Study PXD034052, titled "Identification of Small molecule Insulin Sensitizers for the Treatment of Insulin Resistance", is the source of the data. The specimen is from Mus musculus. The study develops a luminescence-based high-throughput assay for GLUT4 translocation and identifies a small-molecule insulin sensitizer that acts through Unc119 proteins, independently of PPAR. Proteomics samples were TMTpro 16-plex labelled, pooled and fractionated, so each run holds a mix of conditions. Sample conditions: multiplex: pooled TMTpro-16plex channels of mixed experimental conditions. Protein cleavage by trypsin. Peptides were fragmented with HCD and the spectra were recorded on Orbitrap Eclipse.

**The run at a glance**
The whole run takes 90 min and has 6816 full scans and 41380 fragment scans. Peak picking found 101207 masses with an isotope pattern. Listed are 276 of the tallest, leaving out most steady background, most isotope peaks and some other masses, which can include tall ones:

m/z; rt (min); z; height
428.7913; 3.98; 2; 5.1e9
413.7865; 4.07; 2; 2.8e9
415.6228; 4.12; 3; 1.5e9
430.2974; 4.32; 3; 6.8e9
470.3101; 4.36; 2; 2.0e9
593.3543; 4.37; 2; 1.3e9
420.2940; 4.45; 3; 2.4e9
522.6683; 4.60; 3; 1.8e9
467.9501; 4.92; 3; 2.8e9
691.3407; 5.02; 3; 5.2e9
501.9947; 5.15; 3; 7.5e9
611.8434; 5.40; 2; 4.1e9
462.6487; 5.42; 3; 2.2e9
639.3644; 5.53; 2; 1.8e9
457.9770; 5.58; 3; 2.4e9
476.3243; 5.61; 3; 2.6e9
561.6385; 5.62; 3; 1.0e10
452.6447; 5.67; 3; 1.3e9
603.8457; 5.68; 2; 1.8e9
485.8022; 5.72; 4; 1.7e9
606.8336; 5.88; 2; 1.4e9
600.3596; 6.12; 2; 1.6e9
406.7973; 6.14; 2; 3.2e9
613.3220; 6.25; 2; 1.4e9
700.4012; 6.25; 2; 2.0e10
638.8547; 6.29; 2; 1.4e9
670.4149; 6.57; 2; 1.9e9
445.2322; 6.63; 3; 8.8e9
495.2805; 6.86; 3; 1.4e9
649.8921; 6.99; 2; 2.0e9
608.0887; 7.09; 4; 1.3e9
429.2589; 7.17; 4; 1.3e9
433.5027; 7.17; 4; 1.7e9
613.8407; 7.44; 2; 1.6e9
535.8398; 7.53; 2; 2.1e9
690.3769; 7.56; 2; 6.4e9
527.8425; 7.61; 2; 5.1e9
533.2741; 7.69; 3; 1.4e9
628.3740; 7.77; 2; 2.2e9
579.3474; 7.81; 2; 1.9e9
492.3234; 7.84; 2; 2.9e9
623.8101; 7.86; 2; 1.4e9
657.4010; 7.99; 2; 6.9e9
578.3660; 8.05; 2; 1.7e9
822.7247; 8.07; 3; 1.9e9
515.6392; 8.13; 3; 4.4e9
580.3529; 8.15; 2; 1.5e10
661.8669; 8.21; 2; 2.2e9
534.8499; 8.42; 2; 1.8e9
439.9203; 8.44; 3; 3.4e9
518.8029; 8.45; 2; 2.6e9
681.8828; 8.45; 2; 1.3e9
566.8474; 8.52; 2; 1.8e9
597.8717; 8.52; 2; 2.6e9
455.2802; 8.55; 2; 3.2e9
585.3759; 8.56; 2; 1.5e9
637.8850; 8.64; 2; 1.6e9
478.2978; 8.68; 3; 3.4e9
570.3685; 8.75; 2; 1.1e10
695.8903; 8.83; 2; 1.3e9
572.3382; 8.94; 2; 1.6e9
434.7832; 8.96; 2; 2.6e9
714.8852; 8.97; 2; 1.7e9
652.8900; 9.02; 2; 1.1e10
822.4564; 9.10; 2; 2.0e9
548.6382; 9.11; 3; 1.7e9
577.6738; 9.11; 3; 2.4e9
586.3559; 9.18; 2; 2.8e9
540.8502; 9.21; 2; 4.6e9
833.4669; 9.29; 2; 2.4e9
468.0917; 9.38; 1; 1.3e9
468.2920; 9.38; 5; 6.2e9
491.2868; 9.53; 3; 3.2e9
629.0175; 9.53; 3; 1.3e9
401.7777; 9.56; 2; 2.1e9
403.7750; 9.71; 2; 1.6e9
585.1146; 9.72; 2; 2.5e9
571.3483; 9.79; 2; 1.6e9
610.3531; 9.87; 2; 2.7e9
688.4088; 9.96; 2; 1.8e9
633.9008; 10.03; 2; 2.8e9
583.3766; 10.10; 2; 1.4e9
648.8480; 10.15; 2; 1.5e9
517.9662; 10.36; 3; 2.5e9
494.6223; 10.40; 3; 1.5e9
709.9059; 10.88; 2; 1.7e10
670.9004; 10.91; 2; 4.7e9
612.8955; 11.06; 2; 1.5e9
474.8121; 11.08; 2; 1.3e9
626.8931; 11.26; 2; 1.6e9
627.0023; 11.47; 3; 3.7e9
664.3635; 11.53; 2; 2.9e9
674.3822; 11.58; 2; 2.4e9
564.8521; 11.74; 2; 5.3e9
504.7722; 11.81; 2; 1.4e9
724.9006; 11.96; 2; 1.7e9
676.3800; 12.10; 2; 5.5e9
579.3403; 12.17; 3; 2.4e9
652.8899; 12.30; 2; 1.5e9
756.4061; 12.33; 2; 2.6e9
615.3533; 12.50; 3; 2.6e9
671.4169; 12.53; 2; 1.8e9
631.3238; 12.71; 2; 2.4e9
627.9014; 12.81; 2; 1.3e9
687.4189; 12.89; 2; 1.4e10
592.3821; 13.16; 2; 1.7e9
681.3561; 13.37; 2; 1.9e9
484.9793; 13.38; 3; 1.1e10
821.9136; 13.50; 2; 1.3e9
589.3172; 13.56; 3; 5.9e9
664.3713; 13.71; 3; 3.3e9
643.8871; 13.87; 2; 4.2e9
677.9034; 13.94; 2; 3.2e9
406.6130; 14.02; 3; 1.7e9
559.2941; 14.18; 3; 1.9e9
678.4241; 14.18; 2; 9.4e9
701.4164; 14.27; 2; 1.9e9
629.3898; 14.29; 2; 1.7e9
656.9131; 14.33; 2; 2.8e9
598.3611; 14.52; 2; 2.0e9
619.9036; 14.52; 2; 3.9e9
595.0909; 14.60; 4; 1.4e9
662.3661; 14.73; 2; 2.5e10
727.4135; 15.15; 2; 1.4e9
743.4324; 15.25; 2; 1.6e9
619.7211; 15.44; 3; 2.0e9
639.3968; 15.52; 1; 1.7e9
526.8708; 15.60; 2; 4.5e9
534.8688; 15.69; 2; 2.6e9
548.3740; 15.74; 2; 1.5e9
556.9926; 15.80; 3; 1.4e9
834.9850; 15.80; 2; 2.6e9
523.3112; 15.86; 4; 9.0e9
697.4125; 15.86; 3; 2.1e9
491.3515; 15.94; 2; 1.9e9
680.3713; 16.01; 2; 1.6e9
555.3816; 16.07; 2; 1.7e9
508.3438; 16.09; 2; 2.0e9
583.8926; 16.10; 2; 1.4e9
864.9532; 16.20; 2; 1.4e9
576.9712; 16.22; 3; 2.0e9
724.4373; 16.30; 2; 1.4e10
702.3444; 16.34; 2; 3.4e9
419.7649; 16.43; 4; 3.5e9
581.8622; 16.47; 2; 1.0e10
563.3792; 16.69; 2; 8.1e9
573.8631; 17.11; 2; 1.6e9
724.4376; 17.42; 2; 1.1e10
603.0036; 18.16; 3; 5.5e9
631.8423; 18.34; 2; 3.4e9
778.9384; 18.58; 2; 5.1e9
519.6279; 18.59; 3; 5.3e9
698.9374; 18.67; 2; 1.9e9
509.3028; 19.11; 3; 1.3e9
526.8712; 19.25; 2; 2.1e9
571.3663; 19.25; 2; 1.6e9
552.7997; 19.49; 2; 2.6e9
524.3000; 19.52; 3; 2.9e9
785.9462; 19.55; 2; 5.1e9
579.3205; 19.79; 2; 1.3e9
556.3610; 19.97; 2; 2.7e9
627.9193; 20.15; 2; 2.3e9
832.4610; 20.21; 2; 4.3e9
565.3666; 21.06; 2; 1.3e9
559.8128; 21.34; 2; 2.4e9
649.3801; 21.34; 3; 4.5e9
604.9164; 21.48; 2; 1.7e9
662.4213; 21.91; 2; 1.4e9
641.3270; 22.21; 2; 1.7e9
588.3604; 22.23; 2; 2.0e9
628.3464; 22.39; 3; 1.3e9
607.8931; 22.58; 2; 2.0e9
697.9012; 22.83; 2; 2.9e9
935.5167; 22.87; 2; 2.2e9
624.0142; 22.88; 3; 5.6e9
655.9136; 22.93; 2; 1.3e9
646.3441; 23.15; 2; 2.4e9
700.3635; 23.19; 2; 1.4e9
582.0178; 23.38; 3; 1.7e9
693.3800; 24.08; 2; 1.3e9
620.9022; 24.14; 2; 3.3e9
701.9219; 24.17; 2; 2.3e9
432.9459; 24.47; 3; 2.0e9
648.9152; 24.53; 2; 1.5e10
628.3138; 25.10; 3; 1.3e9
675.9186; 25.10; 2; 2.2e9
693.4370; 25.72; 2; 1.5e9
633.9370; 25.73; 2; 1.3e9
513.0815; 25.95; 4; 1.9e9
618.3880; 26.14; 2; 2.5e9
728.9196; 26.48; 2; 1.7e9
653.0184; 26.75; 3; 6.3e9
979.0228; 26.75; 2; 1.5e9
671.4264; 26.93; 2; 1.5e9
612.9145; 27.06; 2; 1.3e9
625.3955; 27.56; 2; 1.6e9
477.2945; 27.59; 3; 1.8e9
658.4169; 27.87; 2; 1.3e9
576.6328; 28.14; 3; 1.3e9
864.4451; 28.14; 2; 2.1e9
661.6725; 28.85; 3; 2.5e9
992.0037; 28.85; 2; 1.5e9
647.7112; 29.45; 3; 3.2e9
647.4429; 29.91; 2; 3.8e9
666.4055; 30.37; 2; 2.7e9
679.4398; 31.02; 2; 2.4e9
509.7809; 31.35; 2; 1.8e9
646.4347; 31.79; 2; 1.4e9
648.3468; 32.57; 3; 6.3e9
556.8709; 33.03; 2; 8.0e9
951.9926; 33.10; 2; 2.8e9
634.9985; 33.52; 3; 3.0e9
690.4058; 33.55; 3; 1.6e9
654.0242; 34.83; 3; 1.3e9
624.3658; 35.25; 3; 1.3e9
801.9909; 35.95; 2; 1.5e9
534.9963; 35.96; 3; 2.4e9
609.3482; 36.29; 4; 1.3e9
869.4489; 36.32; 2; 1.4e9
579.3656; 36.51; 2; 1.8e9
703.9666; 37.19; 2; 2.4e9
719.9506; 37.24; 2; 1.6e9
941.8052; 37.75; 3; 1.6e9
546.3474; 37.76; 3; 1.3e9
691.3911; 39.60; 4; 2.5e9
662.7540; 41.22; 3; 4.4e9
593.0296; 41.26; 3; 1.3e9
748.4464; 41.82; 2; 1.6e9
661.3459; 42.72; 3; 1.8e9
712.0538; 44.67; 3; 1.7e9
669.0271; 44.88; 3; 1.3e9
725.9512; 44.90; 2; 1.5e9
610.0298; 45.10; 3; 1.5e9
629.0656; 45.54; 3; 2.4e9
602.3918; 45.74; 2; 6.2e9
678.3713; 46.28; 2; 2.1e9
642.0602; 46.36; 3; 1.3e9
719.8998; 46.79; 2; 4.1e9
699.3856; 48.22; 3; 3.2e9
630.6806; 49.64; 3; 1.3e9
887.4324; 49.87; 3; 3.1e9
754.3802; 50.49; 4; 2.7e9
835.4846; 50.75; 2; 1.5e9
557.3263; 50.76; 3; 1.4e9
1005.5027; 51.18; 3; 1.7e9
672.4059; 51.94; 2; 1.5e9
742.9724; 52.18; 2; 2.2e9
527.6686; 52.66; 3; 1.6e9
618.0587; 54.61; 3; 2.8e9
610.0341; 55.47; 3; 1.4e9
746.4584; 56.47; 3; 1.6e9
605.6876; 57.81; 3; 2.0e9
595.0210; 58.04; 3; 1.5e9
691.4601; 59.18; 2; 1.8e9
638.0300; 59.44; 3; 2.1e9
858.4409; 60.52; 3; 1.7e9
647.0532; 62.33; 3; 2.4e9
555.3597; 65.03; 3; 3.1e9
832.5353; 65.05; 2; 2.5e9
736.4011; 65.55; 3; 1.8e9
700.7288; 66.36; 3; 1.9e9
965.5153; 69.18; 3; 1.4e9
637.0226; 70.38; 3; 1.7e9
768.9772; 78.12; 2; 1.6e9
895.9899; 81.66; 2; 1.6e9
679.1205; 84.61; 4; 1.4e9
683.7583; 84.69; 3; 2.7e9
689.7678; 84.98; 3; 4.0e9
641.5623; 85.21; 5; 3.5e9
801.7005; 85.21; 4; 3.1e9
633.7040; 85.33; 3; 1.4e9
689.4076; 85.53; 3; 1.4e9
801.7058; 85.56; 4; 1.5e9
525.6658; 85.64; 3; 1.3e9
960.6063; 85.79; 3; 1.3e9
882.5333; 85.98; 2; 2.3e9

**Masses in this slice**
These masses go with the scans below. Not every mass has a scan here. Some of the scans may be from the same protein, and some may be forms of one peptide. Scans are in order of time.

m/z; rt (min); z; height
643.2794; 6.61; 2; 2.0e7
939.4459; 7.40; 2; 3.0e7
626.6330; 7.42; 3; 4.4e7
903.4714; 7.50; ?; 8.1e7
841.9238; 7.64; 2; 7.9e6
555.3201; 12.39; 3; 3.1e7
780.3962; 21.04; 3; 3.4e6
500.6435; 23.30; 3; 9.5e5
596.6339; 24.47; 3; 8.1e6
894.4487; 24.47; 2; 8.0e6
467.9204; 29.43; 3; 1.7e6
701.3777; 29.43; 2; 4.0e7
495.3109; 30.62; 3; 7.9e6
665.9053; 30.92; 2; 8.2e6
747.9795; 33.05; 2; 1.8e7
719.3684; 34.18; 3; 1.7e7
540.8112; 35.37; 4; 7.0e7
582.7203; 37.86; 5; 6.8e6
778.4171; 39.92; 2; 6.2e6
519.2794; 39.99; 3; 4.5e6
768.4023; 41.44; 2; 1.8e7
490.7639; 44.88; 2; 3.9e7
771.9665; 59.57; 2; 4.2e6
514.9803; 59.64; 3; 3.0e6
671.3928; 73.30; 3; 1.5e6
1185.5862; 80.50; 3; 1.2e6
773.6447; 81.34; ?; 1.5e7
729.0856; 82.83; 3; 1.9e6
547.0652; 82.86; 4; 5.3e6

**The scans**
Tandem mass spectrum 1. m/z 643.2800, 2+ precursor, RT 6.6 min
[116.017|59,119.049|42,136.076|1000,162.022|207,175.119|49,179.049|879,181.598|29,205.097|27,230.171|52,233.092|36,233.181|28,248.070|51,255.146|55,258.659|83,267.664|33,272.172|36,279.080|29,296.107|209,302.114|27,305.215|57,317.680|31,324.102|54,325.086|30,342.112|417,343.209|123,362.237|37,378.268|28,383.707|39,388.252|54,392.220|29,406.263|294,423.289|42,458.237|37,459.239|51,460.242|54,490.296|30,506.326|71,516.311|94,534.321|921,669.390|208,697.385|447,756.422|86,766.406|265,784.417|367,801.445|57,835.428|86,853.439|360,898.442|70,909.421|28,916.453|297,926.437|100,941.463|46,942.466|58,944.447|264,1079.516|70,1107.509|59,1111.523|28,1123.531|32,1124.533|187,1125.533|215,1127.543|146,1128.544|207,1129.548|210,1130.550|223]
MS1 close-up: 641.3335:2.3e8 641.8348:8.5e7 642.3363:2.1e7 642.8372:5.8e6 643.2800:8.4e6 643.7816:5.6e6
Peptide: (tmtpro)-TQYSC(cam)YC(cam), 0.99
Source protein: Testin (Tes, Q921W7)
Assignments: Y immonium = 136.08, y1 = 179.05, internal-SC(cam) = 248.07, whole tag = 305.22, y2-H2O = 324.10, y2 = 342.11, a1 = 378.27, b1 = 406.26, a2 = 506.33, b2-H2O = 516.31, b2 = 534.32, a3 = 669.39, b3 = 697.39, a4 = 756.42, b4-H2O = 766.41, b4 = 784.42, a5 = 916.45, b5-H2O = 926.44, b5 = 944.45, a6 = 1079.52, b6 = 1107.51

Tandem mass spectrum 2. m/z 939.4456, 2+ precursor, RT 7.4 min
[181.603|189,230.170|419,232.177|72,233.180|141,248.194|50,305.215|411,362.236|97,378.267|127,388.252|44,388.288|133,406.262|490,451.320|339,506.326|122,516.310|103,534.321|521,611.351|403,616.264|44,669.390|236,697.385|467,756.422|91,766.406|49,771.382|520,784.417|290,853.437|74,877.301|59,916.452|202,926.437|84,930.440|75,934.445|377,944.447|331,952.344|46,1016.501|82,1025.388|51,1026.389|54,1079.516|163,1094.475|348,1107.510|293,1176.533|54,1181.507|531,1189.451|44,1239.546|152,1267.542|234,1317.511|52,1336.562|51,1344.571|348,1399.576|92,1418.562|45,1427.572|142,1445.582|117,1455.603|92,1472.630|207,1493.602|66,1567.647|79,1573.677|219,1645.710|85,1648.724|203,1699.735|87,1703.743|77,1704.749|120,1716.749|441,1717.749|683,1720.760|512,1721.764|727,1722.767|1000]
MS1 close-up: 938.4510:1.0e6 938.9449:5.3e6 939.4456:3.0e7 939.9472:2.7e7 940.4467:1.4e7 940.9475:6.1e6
Against scan 1, the neutral mass is about 592.33 Da heavier. Recurring here: that scan's b1, b2, b3, b4, b5 and b6. Shifted by that mass: scan 1's y1 to 771.38 (y3 here), y2 to 934.45 (y4 here).
Peptide: (tmtpro)-TQYSC(cam)YC(cam)C(cam)K(tmtpro), 0.99
Source protein: Testin (Tes, Q921W7)
Assignments: whole tag = 305.22, a1 = 378.27, b1 = 406.26, y1 = 451.32, a2 = 506.33, b2-H2O = 516.31, b2 = 534.32, y2 = 611.35, a3 = 669.39, b3 = 697.39, a4 = 756.42, b4-H2O = 766.41, y3 = 771.38, b4 = 784.42, a5 = 916.45, b5-H2O = 926.44, precursor-H2O++ = 930.44, y4 = 934.45, b5 = 944.45, a6 = 1079.52, y5 = 1094.48, b6 = 1107.51, y6 = 1181.51, a7 = 1239.55, b7 = 1267.54, y7 = 1344.57, a8 = 1399.58, b8 = 1427.57, y8-NH3 = 1455.60, y8 = 1472.63

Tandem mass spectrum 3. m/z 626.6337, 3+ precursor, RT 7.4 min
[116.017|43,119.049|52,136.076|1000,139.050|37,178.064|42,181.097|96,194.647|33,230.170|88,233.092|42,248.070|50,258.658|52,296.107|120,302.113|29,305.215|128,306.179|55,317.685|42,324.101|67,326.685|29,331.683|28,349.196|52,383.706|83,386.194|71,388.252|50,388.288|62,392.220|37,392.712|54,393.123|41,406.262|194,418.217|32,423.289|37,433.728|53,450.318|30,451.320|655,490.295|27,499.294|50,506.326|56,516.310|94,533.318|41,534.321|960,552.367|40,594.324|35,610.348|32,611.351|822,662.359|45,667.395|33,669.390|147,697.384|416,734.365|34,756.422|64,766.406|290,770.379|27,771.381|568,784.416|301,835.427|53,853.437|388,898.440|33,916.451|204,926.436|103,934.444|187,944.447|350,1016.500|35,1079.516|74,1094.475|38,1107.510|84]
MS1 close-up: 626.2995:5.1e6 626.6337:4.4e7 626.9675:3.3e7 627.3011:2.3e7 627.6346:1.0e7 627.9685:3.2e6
The same neutral mass as scan 2, in a different charge state and at about the same time. The peaks in common include that scan's b4, b5, b6, y1, y2, y3, y4 and y5.
Peptide: (tmtpro)-TQYSC(cam)YC(cam)C(cam)K(tmtpro), 0.99
Source protein: Testin (Tes, Q921W7)
Assignments: Y immonium = 136.08, internal-SC(cam) = 248.07, internal-C(cam)Y-CO = 296.11, whole tag = 305.22, y2++ = 306.18, internal-C(cam)Y = 324.10, y3++ = 386.19, b1 = 406.26, y1 = 451.32, a2 = 506.33, b2-H2O = 516.31, b2 = 534.32, y2-NH3 = 594.32, y2 = 611.35, a3 = 669.39, b3 = 697.38, a4 = 756.42, b4-H2O = 766.41, y3 = 771.38, b4 = 784.42, a5 = 916.45, b5-H2O = 926.44, y4 = 934.44, b5 = 944.45, a6 = 1079.52, y5 = 1094.48, b6 = 1107.51

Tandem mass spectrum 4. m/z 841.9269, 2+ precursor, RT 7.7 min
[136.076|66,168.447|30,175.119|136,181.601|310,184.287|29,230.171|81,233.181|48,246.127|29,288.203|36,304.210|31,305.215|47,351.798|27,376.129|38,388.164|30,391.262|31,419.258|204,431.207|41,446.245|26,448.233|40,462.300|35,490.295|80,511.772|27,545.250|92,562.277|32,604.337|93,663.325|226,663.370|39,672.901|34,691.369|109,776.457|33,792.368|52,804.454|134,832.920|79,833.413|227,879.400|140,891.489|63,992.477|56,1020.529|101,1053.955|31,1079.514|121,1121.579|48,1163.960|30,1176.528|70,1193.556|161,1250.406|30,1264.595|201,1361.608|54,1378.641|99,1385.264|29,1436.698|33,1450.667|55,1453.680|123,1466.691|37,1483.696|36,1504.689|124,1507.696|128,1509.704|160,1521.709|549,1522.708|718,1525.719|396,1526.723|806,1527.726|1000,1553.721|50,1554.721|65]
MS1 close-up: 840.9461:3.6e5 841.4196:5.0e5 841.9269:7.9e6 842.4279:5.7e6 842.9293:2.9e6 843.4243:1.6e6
Peptide: (tmtpro)-NANSLSETNC(cam)LR, 0.99
Source protein: Biorientation of chromosomes in cell division protein 1-like 1 (Bod1l, E9Q6J5)
Assignments: y1 = 175.12, y2 = 288.20, whole tag = 305.22, internal-TNC(cam) = 376.13, internal-NC(cam)L = 388.16, a1 = 391.26, b1 = 419.26, y3-NH3 = 431.21, y3 = 448.23, a2 = 462.30, b2 = 490.30, y4-NH3 = 545.25, y4 = 562.28, b3 = 604.34, y5 = 663.33, a4 = 663.37, b4 = 691.37, a5 = 776.46, y6 = 792.37, b5 = 804.45, precursor-H2O++ = 832.92, precursor-NH3++ = 833.41, y7 = 879.40, b6 = 891.49, y8 = 992.48, b7 = 1020.53, y9 = 1079.51, b8 = 1121.58, y10-NH3 = 1176.53, y10 = 1193.56, y11 = 1264.60

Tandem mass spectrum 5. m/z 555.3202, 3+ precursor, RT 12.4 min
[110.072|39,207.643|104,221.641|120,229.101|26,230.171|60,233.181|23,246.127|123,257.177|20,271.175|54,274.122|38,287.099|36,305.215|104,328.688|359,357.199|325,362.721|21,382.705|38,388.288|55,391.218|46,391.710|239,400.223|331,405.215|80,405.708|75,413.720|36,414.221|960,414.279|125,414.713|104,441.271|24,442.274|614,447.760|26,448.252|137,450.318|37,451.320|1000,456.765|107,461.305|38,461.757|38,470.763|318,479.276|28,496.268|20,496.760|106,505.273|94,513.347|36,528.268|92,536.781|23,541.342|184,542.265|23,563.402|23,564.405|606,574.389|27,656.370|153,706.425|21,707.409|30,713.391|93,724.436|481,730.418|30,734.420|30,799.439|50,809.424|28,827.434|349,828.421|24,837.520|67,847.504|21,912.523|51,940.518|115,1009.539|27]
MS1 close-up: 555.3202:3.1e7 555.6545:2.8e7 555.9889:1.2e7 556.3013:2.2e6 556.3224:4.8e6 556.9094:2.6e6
Peptide: (tmtpro)-HVDGNLC(cam)IK(tmtpro), 0.99
Source protein: Signal recognition particle 9 kDa protein (Srp9, P49962)
Assignments: H immonium = 110.07, b1++ = 221.64, internal-LC(cam)-CO = 246.13, b2++ = 271.18, internal-LC(cam) = 274.12, internal-DGN = 287.10, whole tag = 305.22, b3++ = 328.69, b4++ = 357.20, y3++ = 362.72, b5-H2O++ = 405.22, b5-NH3++ = 405.71, b5++ = 414.22, a1 = 414.28, b1 = 442.27, y1 = 451.32, b6-H2O++ = 461.76, b6++ = 470.76, a2 = 513.35, b2 = 541.34, b7-NH3++ = 542.27, y2 = 564.41, b3 = 656.37, y3-H2O = 706.43, y3-NH3 = 707.41, b4 = 713.39, y3 = 724.44, a5 = 799.44, b5-H2O = 809.42, b5 = 827.43, y4 = 837.52, a6 = 912.52, b6 = 940.52

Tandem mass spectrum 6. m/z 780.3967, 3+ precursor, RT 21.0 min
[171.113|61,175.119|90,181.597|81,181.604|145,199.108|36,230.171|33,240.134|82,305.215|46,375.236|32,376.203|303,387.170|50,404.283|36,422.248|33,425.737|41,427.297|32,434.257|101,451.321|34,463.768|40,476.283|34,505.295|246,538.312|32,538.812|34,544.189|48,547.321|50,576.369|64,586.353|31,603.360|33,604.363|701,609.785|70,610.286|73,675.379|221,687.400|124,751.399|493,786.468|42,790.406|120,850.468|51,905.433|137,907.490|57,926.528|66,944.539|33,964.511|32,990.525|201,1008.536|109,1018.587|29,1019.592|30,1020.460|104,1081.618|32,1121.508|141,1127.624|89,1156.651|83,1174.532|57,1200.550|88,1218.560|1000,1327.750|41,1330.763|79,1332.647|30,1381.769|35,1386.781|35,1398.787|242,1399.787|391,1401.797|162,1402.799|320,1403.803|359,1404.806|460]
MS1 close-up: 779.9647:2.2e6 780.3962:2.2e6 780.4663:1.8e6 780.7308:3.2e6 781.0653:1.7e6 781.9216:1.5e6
Peptide: (tmtpro)-EAVM(ox)VGTIPTDDDQATTVR, 0.99
Source protein: Biorientation of chromosomes in cell division protein 1-like 1 (Bod1l, E9Q6J5)
Assignments: internal-AV = 171.11, y1 = 175.12, internal-PT = 199.11, whole tag = 305.22, y3 = 375.24, b1 = 434.26, y4 = 476.28, b2 = 505.30, internal-PTDDD = 544.19, y5 = 547.32, a3 = 576.37, b3-H2O = 586.35, b3 = 604.36, y11++ = 609.79, y11++ isotope = 610.29, y6 = 675.38, b4-CH4SO = 687.40, b4 = 751.40, b5-CH4SO = 786.47, y7 = 790.41, b5 = 850.47, y8 = 905.43, b6 = 907.49, b7-CH4SO = 944.54, b7-H2O = 990.53, b7 = 1008.54, y9 = 1020.46, y10 = 1121.51, y11-H2O = 1200.55, y11 = 1218.56

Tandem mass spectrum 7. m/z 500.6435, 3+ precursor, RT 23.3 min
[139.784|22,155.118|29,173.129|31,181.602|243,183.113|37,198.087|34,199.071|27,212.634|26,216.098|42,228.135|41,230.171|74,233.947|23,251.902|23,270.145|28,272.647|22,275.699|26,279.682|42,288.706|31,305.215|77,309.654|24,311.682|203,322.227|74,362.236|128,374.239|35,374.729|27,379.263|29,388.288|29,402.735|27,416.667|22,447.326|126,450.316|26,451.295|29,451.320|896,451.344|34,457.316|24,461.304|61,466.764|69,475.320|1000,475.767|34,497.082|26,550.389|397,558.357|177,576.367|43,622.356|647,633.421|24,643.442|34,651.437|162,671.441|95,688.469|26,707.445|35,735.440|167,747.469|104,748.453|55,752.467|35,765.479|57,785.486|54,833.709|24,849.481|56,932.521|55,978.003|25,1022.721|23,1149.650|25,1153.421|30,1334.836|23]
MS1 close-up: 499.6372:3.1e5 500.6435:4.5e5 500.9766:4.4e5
Peptide: (tmtpro)-GIM(ox)LNTVK(tmtpro), 0.99
Source protein: Biorientation of chromosomes in cell division protein 1-like 1 (Bod1l, E9Q6J5)
Assignments: internal-NT-H2O = 198.09, internal-NT = 216.10, internal-LN = 228.14, y2++ = 275.70, whole tag = 305.22, b1 = 362.24, y4-H2O++ = 374.24, y4-NH3++ = 374.73, a2 = 447.33, y1 = 451.32, b2 = 475.32, y2 = 550.39, b3-CH4SO = 558.36, b3 = 622.36, y3-H2O = 633.42, y3 = 651.44, b4-CH4SO = 671.44, a4 = 707.45, b4 = 735.44, y4-H2O = 747.47, y4-NH3 = 748.45, y4 = 765.48, b5-CH4SO = 785.49, b5 = 849.48, b6-H2O = 932.52

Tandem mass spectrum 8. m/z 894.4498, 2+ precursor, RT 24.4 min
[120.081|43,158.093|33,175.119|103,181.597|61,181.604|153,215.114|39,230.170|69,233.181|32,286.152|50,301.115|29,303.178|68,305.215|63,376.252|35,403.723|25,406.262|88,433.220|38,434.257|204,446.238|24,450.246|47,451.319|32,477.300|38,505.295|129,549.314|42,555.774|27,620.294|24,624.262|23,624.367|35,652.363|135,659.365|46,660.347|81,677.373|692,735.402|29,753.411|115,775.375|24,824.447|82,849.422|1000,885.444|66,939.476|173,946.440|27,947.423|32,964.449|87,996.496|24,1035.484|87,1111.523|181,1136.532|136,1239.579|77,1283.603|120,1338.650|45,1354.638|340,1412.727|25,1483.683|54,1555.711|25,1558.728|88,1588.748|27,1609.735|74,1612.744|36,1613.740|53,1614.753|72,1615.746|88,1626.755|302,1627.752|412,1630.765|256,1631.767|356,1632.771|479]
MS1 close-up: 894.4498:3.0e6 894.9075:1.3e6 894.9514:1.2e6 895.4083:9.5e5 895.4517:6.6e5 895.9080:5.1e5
Peptide: (tmtpro)-EAFTADGDQVFAGR, 0.99
Source protein: Structural maintenance of chromosomes protein 6 (Smc6, Q924W5)
Assignments: F immonium = 120.08, y1-NH3 = 158.09, y1 = 175.12, y2-NH3 = 215.11, y3-NH3 = 286.15, internal-GDQ = 301.12, y3 = 303.18, whole tag = 305.22, a1 = 406.26, y4-NH3 = 433.22, b1 = 434.26, internal-QVFA = 446.24, y4 = 450.25, a2 = 477.30, b2 = 505.30, y5 = 549.31, a3 = 624.37, b3 = 652.36, y6-NH3 = 660.35, y6 = 677.37, b4-H2O = 735.40, b4 = 753.41, y7-NH3 = 775.38, b5 = 824.45, y8 = 849.42, precursor-H2O++ = 885.44, b6 = 939.48, y9-H2O = 946.44, y9-NH3 = 947.42, y9 = 964.45, b7 = 996.50, y10 = 1035.48, b8 = 1111.52, y11 = 1136.53, b9 = 1239.58, y12 = 1283.60, b10 = 1338.65, y13 = 1354.64

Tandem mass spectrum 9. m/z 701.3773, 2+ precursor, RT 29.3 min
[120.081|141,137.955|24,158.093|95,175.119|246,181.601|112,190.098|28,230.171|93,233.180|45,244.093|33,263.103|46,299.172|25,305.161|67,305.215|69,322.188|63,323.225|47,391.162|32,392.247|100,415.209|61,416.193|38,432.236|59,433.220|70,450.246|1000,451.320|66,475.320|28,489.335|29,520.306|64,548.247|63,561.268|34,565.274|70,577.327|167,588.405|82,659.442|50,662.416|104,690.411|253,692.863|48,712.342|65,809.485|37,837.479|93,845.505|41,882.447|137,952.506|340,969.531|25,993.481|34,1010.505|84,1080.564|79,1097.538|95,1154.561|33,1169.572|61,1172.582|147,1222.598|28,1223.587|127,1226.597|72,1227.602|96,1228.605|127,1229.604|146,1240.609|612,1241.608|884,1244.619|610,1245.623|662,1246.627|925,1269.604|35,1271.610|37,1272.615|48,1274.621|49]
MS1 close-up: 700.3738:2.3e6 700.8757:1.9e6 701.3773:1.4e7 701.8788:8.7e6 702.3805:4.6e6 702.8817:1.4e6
Peptide: (tmtpro)-SQGLFDQFR, 0.99
Source protein: Biorientation of chromosomes in cell division protein 1-like 1 (Bod1l, E9Q6J5)
Assignments: F immonium = 120.08, y1-NH3 = 158.09, y1 = 175.12, internal-QGL = 299.17, y2-NH3 = 305.16, whole tag = 305.22, y2 = 322.19, internal-FDQ = 391.16, b1 = 392.25, y3-H2O = 432.24, y3-NH3 = 433.22, y3 = 450.25, b2 = 520.31, y4-NH3 = 548.25, y4 = 565.27, b3 = 577.33, a4 = 662.42, b4 = 690.41, precursor-NH3++ = 692.86, y5 = 712.34, a5 = 809.49, b5 = 837.48, y7 = 882.45, b6 = 952.51, y8-NH3 = 993.48, y8 = 1010.51, b7 = 1080.56

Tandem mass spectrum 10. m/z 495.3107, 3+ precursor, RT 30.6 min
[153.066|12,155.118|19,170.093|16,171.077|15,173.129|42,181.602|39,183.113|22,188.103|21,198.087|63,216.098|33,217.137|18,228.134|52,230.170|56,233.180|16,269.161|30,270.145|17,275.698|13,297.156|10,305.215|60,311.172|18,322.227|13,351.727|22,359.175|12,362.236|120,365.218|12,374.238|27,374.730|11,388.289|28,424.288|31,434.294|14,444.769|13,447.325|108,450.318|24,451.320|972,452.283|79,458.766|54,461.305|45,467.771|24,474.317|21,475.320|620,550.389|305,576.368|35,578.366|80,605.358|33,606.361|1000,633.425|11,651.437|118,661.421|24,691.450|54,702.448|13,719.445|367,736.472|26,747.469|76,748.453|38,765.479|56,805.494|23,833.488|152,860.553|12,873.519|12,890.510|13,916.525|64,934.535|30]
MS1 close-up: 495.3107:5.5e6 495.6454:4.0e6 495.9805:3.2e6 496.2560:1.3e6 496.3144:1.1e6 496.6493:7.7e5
Relative to scan 7, this peptide measures about 16.00 Da lighter. Recurring here: that scan's b1, b2, y1, y2, y2++, y3 and y4. Shifted by that mass: that scan's b3 to 606.36, b4 to 719.45, b5 to 833.49.
Peptide: (tmtpro)-GIMLNTVK(tmtpro), 0.99
Source protein: Biorientation of chromosomes in cell division protein 1-like 1 (Bod1l, E9Q6J5)
Assignments: internal-NT-CO = 188.10, internal-NT-H2O = 198.09, internal-NT = 216.10, internal-LN = 228.13, y2++ = 275.70, whole tag = 305.22, internal-MLN = 359.18, b1 = 362.24, y4-H2O++ = 374.24, y4-NH3++ = 374.73, y1-NH3 = 434.29, a2 = 447.33, y1 = 451.32, b2 = 475.32, y2 = 550.39, a3 = 578.37, b3 = 606.36, y3-H2O = 633.43, y3 = 651.44, a4 = 691.45, b4 = 719.45, y4-H2O = 747.47, y4-NH3 = 748.45, y4 = 765.48, a5 = 805.49, b5 = 833.49, y5-H2O = 860.55, b6-H2O = 916.53, b6 = 934.54

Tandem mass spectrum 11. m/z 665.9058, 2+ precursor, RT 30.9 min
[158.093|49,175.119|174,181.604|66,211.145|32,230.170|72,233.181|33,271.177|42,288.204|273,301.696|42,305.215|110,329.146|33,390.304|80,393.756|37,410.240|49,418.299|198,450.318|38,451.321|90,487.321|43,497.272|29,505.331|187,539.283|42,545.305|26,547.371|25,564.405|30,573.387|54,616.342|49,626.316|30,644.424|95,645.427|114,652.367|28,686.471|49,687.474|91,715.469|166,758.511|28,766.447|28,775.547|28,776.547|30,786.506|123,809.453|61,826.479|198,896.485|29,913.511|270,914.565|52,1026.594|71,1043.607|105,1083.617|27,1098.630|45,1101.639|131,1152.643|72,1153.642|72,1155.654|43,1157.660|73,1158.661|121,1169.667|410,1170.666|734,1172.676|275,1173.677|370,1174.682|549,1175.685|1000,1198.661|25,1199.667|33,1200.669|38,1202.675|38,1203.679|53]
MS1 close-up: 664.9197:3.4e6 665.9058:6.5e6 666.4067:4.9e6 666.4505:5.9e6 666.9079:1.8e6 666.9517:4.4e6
Peptide: (tmtpro)-LSPLAQELR, 0.99
Source protein: Apolipoprotein A-I (APOA1, P15497, Bos taurus), a common contaminant
Assignments: y1-NH3 = 158.09, y1 = 175.12, y2-NH3 = 271.18, y2 = 288.20, whole tag = 305.22, internal-AQE = 329.15, a1 = 390.30, internal-PLAQ = 410.24, b1 = 418.30, b2-H2O = 487.32, b2 = 505.33, internal-PLAQE = 539.28, y4 = 545.31, y5 = 616.34, internal-PLAQEL = 652.37, a4 = 687.47, b4 = 715.47, a5 = 758.51, b5 = 786.51, y7-NH3 = 809.45, y7 = 826.48, y8-NH3 = 896.49, y8 = 913.51, b6 = 914.57, b7 = 1043.61

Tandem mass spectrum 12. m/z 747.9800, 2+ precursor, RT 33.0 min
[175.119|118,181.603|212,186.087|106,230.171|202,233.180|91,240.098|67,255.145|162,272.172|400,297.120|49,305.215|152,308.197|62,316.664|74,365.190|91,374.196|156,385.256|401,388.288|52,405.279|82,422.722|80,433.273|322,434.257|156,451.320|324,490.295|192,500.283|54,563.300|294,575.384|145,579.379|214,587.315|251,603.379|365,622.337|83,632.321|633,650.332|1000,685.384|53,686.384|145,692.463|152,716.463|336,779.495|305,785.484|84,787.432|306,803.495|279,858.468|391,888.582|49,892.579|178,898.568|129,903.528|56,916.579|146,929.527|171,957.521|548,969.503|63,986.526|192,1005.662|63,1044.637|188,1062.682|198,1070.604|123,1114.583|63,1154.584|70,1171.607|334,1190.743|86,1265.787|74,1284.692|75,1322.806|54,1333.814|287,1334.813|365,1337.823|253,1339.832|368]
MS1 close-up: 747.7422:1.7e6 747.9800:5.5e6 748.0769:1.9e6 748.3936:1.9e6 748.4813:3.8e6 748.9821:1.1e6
Peptide: (tmtpro)-QGLLSLQK(tmtpro), 0.99
Source protein: Gamma-tubulin complex component 2 (Tubgcp2, Q921G8)
Assignments: whole tag = 305.22, a1 = 405.28, b1 = 433.27, y1 = 451.32, b2 = 490.30, a3 = 575.38, y2 = 579.38, b3 = 603.38, y3 = 692.46, b4 = 716.46, y4 = 779.50, b5-H2O = 785.48, b5 = 803.50, a6 = 888.58, y5 = 892.58, b6-H2O = 898.57, b6 = 916.58, y6 = 1005.66, b7 = 1044.64, y7 = 1062.68

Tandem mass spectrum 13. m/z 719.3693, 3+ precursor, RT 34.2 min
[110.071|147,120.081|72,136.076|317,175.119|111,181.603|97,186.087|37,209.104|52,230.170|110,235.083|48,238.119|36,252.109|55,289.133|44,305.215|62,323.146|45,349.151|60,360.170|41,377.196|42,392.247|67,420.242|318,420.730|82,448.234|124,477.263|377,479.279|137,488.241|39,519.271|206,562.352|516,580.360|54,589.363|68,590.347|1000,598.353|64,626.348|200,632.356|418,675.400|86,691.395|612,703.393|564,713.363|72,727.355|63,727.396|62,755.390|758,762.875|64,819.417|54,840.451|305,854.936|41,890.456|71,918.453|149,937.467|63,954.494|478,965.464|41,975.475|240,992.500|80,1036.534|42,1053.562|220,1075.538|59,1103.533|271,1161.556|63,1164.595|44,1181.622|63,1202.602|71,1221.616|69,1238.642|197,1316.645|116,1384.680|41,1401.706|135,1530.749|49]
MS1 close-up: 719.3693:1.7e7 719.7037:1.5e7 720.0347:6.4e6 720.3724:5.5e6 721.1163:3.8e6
Peptide: (tmtpro)-SSFEYGQVNHALAAAMR, 0.99
Source protein: Gamma-tubulin complex component 2 (Tubgcp2, Q921G8)
Assignments: H immonium = 110.07, F immonium = 120.08, Y immonium = 136.08, y1 = 175.12, internal-GQ = 186.09, internal-HA = 209.10, internal-NH = 252.11, y2-NH3 = 289.13, whole tag = 305.22, internal-NHA = 323.15, internal-YGQ = 349.15, y3-NH3 = 360.17, y3 = 377.20, b1 = 392.25, y8++ = 420.73, y4 = 448.23, b2 = 479.28, y5 = 519.27, a3 = 598.35, b3 = 626.35, y6 = 632.36, y7 = 703.39, precursor-H2O+++ = 713.36, b10++ = 727.36, a4 = 727.40, b4 = 755.39, b11++ = 762.88, b12++ = 819.42, y8 = 840.45, b13++ = 854.94, b14++ = 890.46, b5 = 918.45, y9-NH3 = 937.47, y9 = 954.49, b6 = 975.48, y10-NH3 = 1036.53, y10 = 1053.56, a7 = 1075.54, b7 = 1103.53, y11-NH3 = 1164.60, y11 = 1181.62, b8 = 1202.60, y12-NH3 = 1221.62, y12 = 1238.64, b9 = 1316.65, y13-NH3 = 1384.68, y13 = 1401.71, y14 = 1530.75

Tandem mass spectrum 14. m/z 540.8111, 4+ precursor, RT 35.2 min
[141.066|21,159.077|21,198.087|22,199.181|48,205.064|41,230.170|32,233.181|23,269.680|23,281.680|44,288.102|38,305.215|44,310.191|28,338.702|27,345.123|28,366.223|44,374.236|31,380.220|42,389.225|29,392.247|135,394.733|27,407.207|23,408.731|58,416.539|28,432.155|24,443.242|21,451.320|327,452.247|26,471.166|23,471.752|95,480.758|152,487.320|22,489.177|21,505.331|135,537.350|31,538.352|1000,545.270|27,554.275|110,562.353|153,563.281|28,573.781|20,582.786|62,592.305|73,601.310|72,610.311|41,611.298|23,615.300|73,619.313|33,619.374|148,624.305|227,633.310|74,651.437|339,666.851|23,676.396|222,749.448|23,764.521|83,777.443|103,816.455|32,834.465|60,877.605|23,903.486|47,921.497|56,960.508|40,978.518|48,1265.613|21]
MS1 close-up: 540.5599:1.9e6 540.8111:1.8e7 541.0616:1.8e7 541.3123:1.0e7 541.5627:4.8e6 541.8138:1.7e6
Peptide: no reliable match

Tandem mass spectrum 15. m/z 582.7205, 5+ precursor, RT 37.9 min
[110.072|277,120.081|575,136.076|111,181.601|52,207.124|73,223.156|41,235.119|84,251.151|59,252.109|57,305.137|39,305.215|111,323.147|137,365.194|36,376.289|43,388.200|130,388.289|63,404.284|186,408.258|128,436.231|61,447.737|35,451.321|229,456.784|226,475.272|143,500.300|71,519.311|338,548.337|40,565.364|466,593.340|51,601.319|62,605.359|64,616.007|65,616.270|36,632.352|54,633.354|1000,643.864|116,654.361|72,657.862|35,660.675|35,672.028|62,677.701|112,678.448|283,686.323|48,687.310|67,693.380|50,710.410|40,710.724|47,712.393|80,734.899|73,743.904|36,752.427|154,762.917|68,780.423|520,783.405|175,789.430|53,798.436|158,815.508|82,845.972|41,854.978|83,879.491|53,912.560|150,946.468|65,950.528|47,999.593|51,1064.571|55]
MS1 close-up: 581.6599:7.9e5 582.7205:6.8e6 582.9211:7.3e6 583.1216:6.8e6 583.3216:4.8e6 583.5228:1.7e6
Peptide: (tmtpro)-VDNFVANHLATHTWSPHLNK(tmtpro), 0.99
Source protein: Biorientation of chromosomes in cell division protein 1-like 1 (Bod1l, E9Q6J5)
Assignments: H immonium = 110.07, F immonium = 120.08, internal-PH-CO = 207.12, internal-HL-CO = 223.16, internal-PH = 235.12, internal-HL = 251.15, internal-NH = 252.11, whole tag = 305.22, internal-ANH = 323.15, internal-NHL = 365.19, a1 = 376.29, b1 = 404.28, y4++ = 408.26, internal-ANHL = 436.23, y1 = 451.32, y5++ = 456.78, y6++ = 500.30, b2 = 519.31, y2-NH3 = 548.34, y2 = 565.36, y7++ = 593.34, b8++ = 601.32, a3 = 605.36, y13+++ = 616.01, b3 = 633.35, y8++ = 643.86, b9++ = 657.86, y15+++ = 677.70, y3 = 678.45, b10++ = 693.38, y16+++ = 710.72, y9++ = 712.39, b11-H2O++ = 734.90, b11++ = 743.90, a4 = 752.43, y10++ = 762.92, b4 = 780.42, y11-H2O++ = 789.43, y11++ = 798.44, y4 = 815.51, y12-H2O++ = 845.97, y12++ = 854.98, b5 = 879.49, y5 = 912.56, b6 = 950.53, y6 = 999.59, b7 = 1064.57

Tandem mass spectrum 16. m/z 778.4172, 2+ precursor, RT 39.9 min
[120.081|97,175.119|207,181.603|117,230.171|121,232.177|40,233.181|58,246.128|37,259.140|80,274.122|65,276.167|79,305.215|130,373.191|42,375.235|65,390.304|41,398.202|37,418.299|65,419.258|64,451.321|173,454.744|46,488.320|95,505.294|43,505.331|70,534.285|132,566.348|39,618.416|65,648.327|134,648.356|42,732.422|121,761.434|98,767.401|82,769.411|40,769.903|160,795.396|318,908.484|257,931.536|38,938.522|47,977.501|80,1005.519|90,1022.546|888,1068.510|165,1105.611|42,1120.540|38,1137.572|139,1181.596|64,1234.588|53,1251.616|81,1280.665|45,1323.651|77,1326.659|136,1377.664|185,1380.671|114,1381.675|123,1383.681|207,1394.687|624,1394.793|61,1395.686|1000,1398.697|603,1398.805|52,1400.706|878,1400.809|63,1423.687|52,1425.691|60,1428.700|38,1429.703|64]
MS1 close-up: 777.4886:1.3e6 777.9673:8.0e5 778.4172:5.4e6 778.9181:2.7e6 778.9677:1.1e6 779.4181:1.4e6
Peptide: (tmtpro)-NDNFIC(cam)LVTR, 0.99
Source protein: Biorientation of chromosomes in cell division protein 1-like 1 (Bod1l, E9Q6J5)
Assignments: F immonium = 120.08, y1 = 175.12, y2-NH3 = 259.14, y2 = 276.17, whole tag = 305.22, internal-C(cam)LV = 373.19, y3 = 375.24, b1 = 419.26, y4 = 488.32, b2 = 534.29, b3 = 648.33, y5 = 648.36, y6 = 761.43, a4 = 767.40, precursor-H2O++ = 769.41, precursor-NH3++ = 769.90, b4 = 795.40, b5 = 908.48, y8-NH3 = 1005.52, y8 = 1022.55, b6 = 1068.51, y9-NH3 = 1120.54, y9 = 1137.57, b7 = 1181.60, b8 = 1280.67

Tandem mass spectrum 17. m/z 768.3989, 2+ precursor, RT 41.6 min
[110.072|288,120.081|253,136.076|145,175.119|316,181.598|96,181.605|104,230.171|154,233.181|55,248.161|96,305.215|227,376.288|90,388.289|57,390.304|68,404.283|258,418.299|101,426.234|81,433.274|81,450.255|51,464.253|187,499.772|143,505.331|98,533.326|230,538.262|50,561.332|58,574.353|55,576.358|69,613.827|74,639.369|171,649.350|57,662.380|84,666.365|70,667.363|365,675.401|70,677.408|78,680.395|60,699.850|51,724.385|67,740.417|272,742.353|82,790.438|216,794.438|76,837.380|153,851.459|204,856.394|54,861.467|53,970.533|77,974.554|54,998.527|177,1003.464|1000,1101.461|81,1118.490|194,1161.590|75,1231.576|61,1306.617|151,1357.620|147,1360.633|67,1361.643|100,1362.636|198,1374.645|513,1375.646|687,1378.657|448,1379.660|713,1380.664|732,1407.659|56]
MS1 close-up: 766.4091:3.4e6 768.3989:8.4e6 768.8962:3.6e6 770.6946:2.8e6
Peptide: (tmtpro)-LDFNGFYAER, 0.99
Source protein: Gamma-tubulin complex component 2 (Tubgcp2, Q921G8)
Assignments: F immonium = 120.08, Y immonium = 136.08, y1 = 175.12, whole tag = 305.22, a1 = 390.30, b1 = 418.30, a2 = 505.33, b2 = 533.33, y4 = 538.26, b3-H2O = 662.38, b3 = 680.40, y6 = 742.35, b4 = 794.44, b5 = 851.46, y7 = 856.39, a6 = 970.53, b6 = 998.53, y8 = 1003.46, y9-NH3 = 1101.46, y9 = 1118.49, b7 = 1161.59

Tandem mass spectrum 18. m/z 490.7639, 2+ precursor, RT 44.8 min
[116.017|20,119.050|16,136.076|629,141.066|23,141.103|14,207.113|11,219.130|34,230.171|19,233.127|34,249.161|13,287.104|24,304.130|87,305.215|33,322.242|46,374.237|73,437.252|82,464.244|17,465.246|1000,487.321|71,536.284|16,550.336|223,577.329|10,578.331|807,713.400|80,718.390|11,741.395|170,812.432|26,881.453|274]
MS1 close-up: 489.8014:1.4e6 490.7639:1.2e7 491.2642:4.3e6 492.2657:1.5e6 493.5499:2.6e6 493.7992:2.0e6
Peptide: no peptide assigned

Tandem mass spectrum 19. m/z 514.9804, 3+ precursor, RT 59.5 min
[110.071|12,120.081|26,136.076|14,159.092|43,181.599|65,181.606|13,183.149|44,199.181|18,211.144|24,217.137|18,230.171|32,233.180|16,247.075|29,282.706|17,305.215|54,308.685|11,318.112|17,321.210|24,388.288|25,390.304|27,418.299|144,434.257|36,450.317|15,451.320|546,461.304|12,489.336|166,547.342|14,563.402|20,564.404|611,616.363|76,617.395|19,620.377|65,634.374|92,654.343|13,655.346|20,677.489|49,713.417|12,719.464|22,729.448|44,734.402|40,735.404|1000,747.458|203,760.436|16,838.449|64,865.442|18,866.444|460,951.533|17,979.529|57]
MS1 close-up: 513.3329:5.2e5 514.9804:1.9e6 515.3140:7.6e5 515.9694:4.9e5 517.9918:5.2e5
Peptide: (tmtpro)-IAMDMILK(tmtpro), 0.99
Source protein: Structural maintenance of chromosomes protein 6 (Smc6, Q924W5)
Assignments: internal-MD = 247.08, y2++ = 282.71, whole tag = 305.22, internal-AMD = 318.11, a1 = 390.30, b1 = 418.30, y1 = 451.32, b2 = 489.34, y2 = 564.40, b3 = 620.38, y3 = 677.49, b4 = 735.40, a5 = 838.45, b5 = 866.44, a6 = 951.53, b6 = 979.53

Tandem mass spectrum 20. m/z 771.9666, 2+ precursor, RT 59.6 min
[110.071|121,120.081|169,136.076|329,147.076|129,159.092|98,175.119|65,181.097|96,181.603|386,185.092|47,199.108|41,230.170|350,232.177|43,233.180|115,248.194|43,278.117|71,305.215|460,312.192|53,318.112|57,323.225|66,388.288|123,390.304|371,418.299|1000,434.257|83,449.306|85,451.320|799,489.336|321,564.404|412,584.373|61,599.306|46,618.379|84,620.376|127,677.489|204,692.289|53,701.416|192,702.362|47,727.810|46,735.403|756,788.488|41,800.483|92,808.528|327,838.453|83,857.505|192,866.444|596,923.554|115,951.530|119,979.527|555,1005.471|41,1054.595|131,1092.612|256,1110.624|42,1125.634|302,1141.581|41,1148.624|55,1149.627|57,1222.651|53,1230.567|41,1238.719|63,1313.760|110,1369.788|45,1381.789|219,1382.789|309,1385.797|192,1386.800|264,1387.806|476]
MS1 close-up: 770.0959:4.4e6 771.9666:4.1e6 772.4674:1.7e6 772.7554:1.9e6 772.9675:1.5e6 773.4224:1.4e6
Same neutral mass as scan 19, in a different charge state and at about the same time. Recurring here: scan 19's b2, b3, b4, b5, b6, y1, y2 and y3.
Peptide: (tmtpro)-IAMDMILK(tmtpro), 0.99
Source protein: Structural maintenance of chromosomes protein 6 (Smc6, Q924W5)
Assignments: whole tag = 305.22, internal-AMD = 318.11, a1 = 390.30, b1 = 418.30, y1 = 451.32, b2 = 489.34, y2 = 564.40, b3 = 620.38, y3 = 677.49, b4 = 735.40, y4 = 808.53, a5 = 838.45, b5 = 866.44, y5 = 923.55, a6 = 951.53, b6 = 979.53, y6 = 1054.60, b7 = 1092.61, y7 = 1125.63

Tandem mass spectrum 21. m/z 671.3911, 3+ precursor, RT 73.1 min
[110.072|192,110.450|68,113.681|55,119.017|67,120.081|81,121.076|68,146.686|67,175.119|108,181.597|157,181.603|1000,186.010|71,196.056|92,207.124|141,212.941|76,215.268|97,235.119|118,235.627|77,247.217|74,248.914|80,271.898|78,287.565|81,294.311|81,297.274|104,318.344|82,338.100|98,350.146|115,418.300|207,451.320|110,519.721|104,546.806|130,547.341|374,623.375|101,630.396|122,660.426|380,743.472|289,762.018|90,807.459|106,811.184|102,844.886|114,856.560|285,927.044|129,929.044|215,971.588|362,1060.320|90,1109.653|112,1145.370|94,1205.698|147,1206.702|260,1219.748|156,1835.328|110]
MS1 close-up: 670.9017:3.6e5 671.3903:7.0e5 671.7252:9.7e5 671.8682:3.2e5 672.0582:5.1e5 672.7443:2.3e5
Peptide: (tmtpro)-IELM(ox)PHDLITQLLR, 0.99
Source protein: Gamma-tubulin complex component 2 (Tubgcp2, Q921G8)
Assignments: H immonium = 110.07, y1 = 175.12, internal-PHD = 350.15, b1 = 418.30, b2 = 547.34, y5 = 630.40, b3 = 660.43, y6 = 743.47, b4 = 807.46, y7 = 856.56, y8 = 971.59, y10 = 1205.70

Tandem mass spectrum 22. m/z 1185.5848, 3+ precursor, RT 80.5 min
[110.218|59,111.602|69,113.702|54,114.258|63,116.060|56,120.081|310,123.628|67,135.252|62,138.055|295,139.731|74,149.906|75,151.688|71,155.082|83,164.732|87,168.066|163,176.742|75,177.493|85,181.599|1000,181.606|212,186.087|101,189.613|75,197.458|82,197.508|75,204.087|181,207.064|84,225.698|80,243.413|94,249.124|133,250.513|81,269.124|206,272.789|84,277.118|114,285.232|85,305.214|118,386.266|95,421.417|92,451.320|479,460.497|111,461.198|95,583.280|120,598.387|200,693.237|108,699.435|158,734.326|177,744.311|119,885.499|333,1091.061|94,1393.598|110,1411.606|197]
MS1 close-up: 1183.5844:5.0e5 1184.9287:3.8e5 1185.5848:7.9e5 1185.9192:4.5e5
Peptide: not identified

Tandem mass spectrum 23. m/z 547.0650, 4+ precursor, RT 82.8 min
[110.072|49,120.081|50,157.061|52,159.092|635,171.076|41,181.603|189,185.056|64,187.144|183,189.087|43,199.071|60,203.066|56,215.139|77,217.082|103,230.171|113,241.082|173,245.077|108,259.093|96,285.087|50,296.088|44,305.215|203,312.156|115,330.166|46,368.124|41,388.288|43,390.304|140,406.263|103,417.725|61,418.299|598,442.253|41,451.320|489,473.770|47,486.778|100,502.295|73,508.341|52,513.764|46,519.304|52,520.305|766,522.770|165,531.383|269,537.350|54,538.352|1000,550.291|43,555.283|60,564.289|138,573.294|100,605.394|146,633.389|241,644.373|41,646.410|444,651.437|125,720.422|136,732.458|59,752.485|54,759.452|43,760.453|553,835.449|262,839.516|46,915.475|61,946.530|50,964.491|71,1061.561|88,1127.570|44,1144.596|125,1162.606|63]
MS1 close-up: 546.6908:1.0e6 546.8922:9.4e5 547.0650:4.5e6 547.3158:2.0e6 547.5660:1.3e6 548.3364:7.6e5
Peptide: (tmtpro)-LLDNWDTLASTLSK(tmtpro), 0.99
Source protein: Apolipoprotein A-I (APOA1, P15497, Bos taurus), a common contaminant
Assignments: W immonium = 159.09, internal-ST-H2O = 171.08, internal-TL-CO = 187.14, internal-ST = 189.09, internal-DT-H2O = 199.07, internal-TL = 215.14, internal-DT = 217.08, whole tag = 305.22, internal-DTL-H2O = 312.16, internal-DTL = 330.17, a1 = 390.30, b1 = 418.30, y1 = 451.32, b2 = 531.38, y2 = 538.35, b3 = 646.41, y3 = 651.44, a4 = 732.46, y4 = 752.49, b4 = 760.45, y5 = 839.52, b5 = 946.53, b6 = 1061.56, b7-H2O = 1144.60, b7 = 1162.61

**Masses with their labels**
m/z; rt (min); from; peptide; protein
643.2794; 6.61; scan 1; (tmtpro)-TQYSC(cam)YC(cam); Tes
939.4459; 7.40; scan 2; (tmtpro)-TQYSC(cam)YC(cam)C(cam)K(tmtpro); Tes
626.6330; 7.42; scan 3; (tmtpro)-TQYSC(cam)YC(cam)C(cam)K(tmtpro); Tes
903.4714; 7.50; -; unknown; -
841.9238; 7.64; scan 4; (tmtpro)-NANSLSETNC(cam)LR; Bod1l
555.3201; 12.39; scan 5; (tmtpro)-HVDGNLC(cam)IK(tmtpro); Srp9
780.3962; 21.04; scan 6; (tmtpro)-EAVM(ox)VGTIPTDDDQATTVR; Bod1l
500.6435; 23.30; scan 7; (tmtpro)-GIM(ox)LNTVK(tmtpro); Bod1l
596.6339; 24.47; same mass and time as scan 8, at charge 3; (tmtpro)-EAFTADGDQVFAGR; Smc6
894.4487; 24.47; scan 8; (tmtpro)-EAFTADGDQVFAGR; Smc6
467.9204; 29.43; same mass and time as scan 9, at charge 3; (tmtpro)-SQGLFDQFR; Bod1l
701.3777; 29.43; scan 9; (tmtpro)-SQGLFDQFR; Bod1l
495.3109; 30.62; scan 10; (tmtpro)-GIMLNTVK(tmtpro); Bod1l
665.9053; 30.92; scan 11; (tmtpro)-LSPLAQELR; APOA1 of Bos taurus, a contaminant
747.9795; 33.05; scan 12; (tmtpro)-QGLLSLQK(tmtpro); Tubgcp2
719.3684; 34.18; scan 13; (tmtpro)-SSFEYGQVNHALAAAMR; Tubgcp2
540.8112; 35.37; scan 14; unknown; -
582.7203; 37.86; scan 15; (tmtpro)-VDNFVANHLATHTWSPHLNK(tmtpro); Bod1l
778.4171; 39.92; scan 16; (tmtpro)-NDNFIC(cam)LVTR; Bod1l
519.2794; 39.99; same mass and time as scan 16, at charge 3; (tmtpro)-NDNFIC(cam)LVTR; Bod1l
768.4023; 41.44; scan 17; (tmtpro)-LDFNGFYAER; Tubgcp2
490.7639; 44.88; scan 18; unknown; -
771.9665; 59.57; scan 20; (tmtpro)-IAMDMILK(tmtpro); Smc6
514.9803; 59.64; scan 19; (tmtpro)-IAMDMILK(tmtpro); Smc6
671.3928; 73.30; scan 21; (tmtpro)-IELM(ox)PHDLITQLLR; Tubgcp2
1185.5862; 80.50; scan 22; unknown; -
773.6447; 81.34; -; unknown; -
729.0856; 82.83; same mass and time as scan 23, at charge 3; (tmtpro)-LLDNWDTLASTLSK(tmtpro); APOA1 of Bos taurus, a contaminant
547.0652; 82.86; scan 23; (tmtpro)-LLDNWDTLASTLSK(tmtpro); APOA1 of Bos taurus, a contaminant

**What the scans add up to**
- Scans 1, 2 and 3: 2 peptides of Testin (Tes, Q921W7). These scans cover residues 230-238 of its 419 residues.
- Scans 4, 6, 7, 9, 10, 15 and 16: 6 peptides of Biorientation of chromosomes in cell division protein 1-like 1 (Bod1l, E9Q6J5). These scans cover residues 61-69, 89-108, 1506-1513, 1711-1720, 2257-2275 and 2440-2451 of its 3032 residues.
- Scans 8, 19 and 20: 2 peptides of Structural maintenance of chromosomes protein 6 (Smc6, Q924W5). These scans cover residues 641-654 and 1034-1041 of its 1097 residues.
- Scans 11 and 23: 2 peptides of Apolipoprotein A-I (APOA1, P15497, Bos taurus), a common contaminant. These scans cover residues 69-82 and 164-172 of its 265 residues.
- Scans 12, 13, 17 and 21: 4 peptides of Gamma-tubulin complex component 2 (Tubgcp2, Q921G8). These scans cover residues 281-297, 316-323, 575-588 and 862-871 of its 905 residues.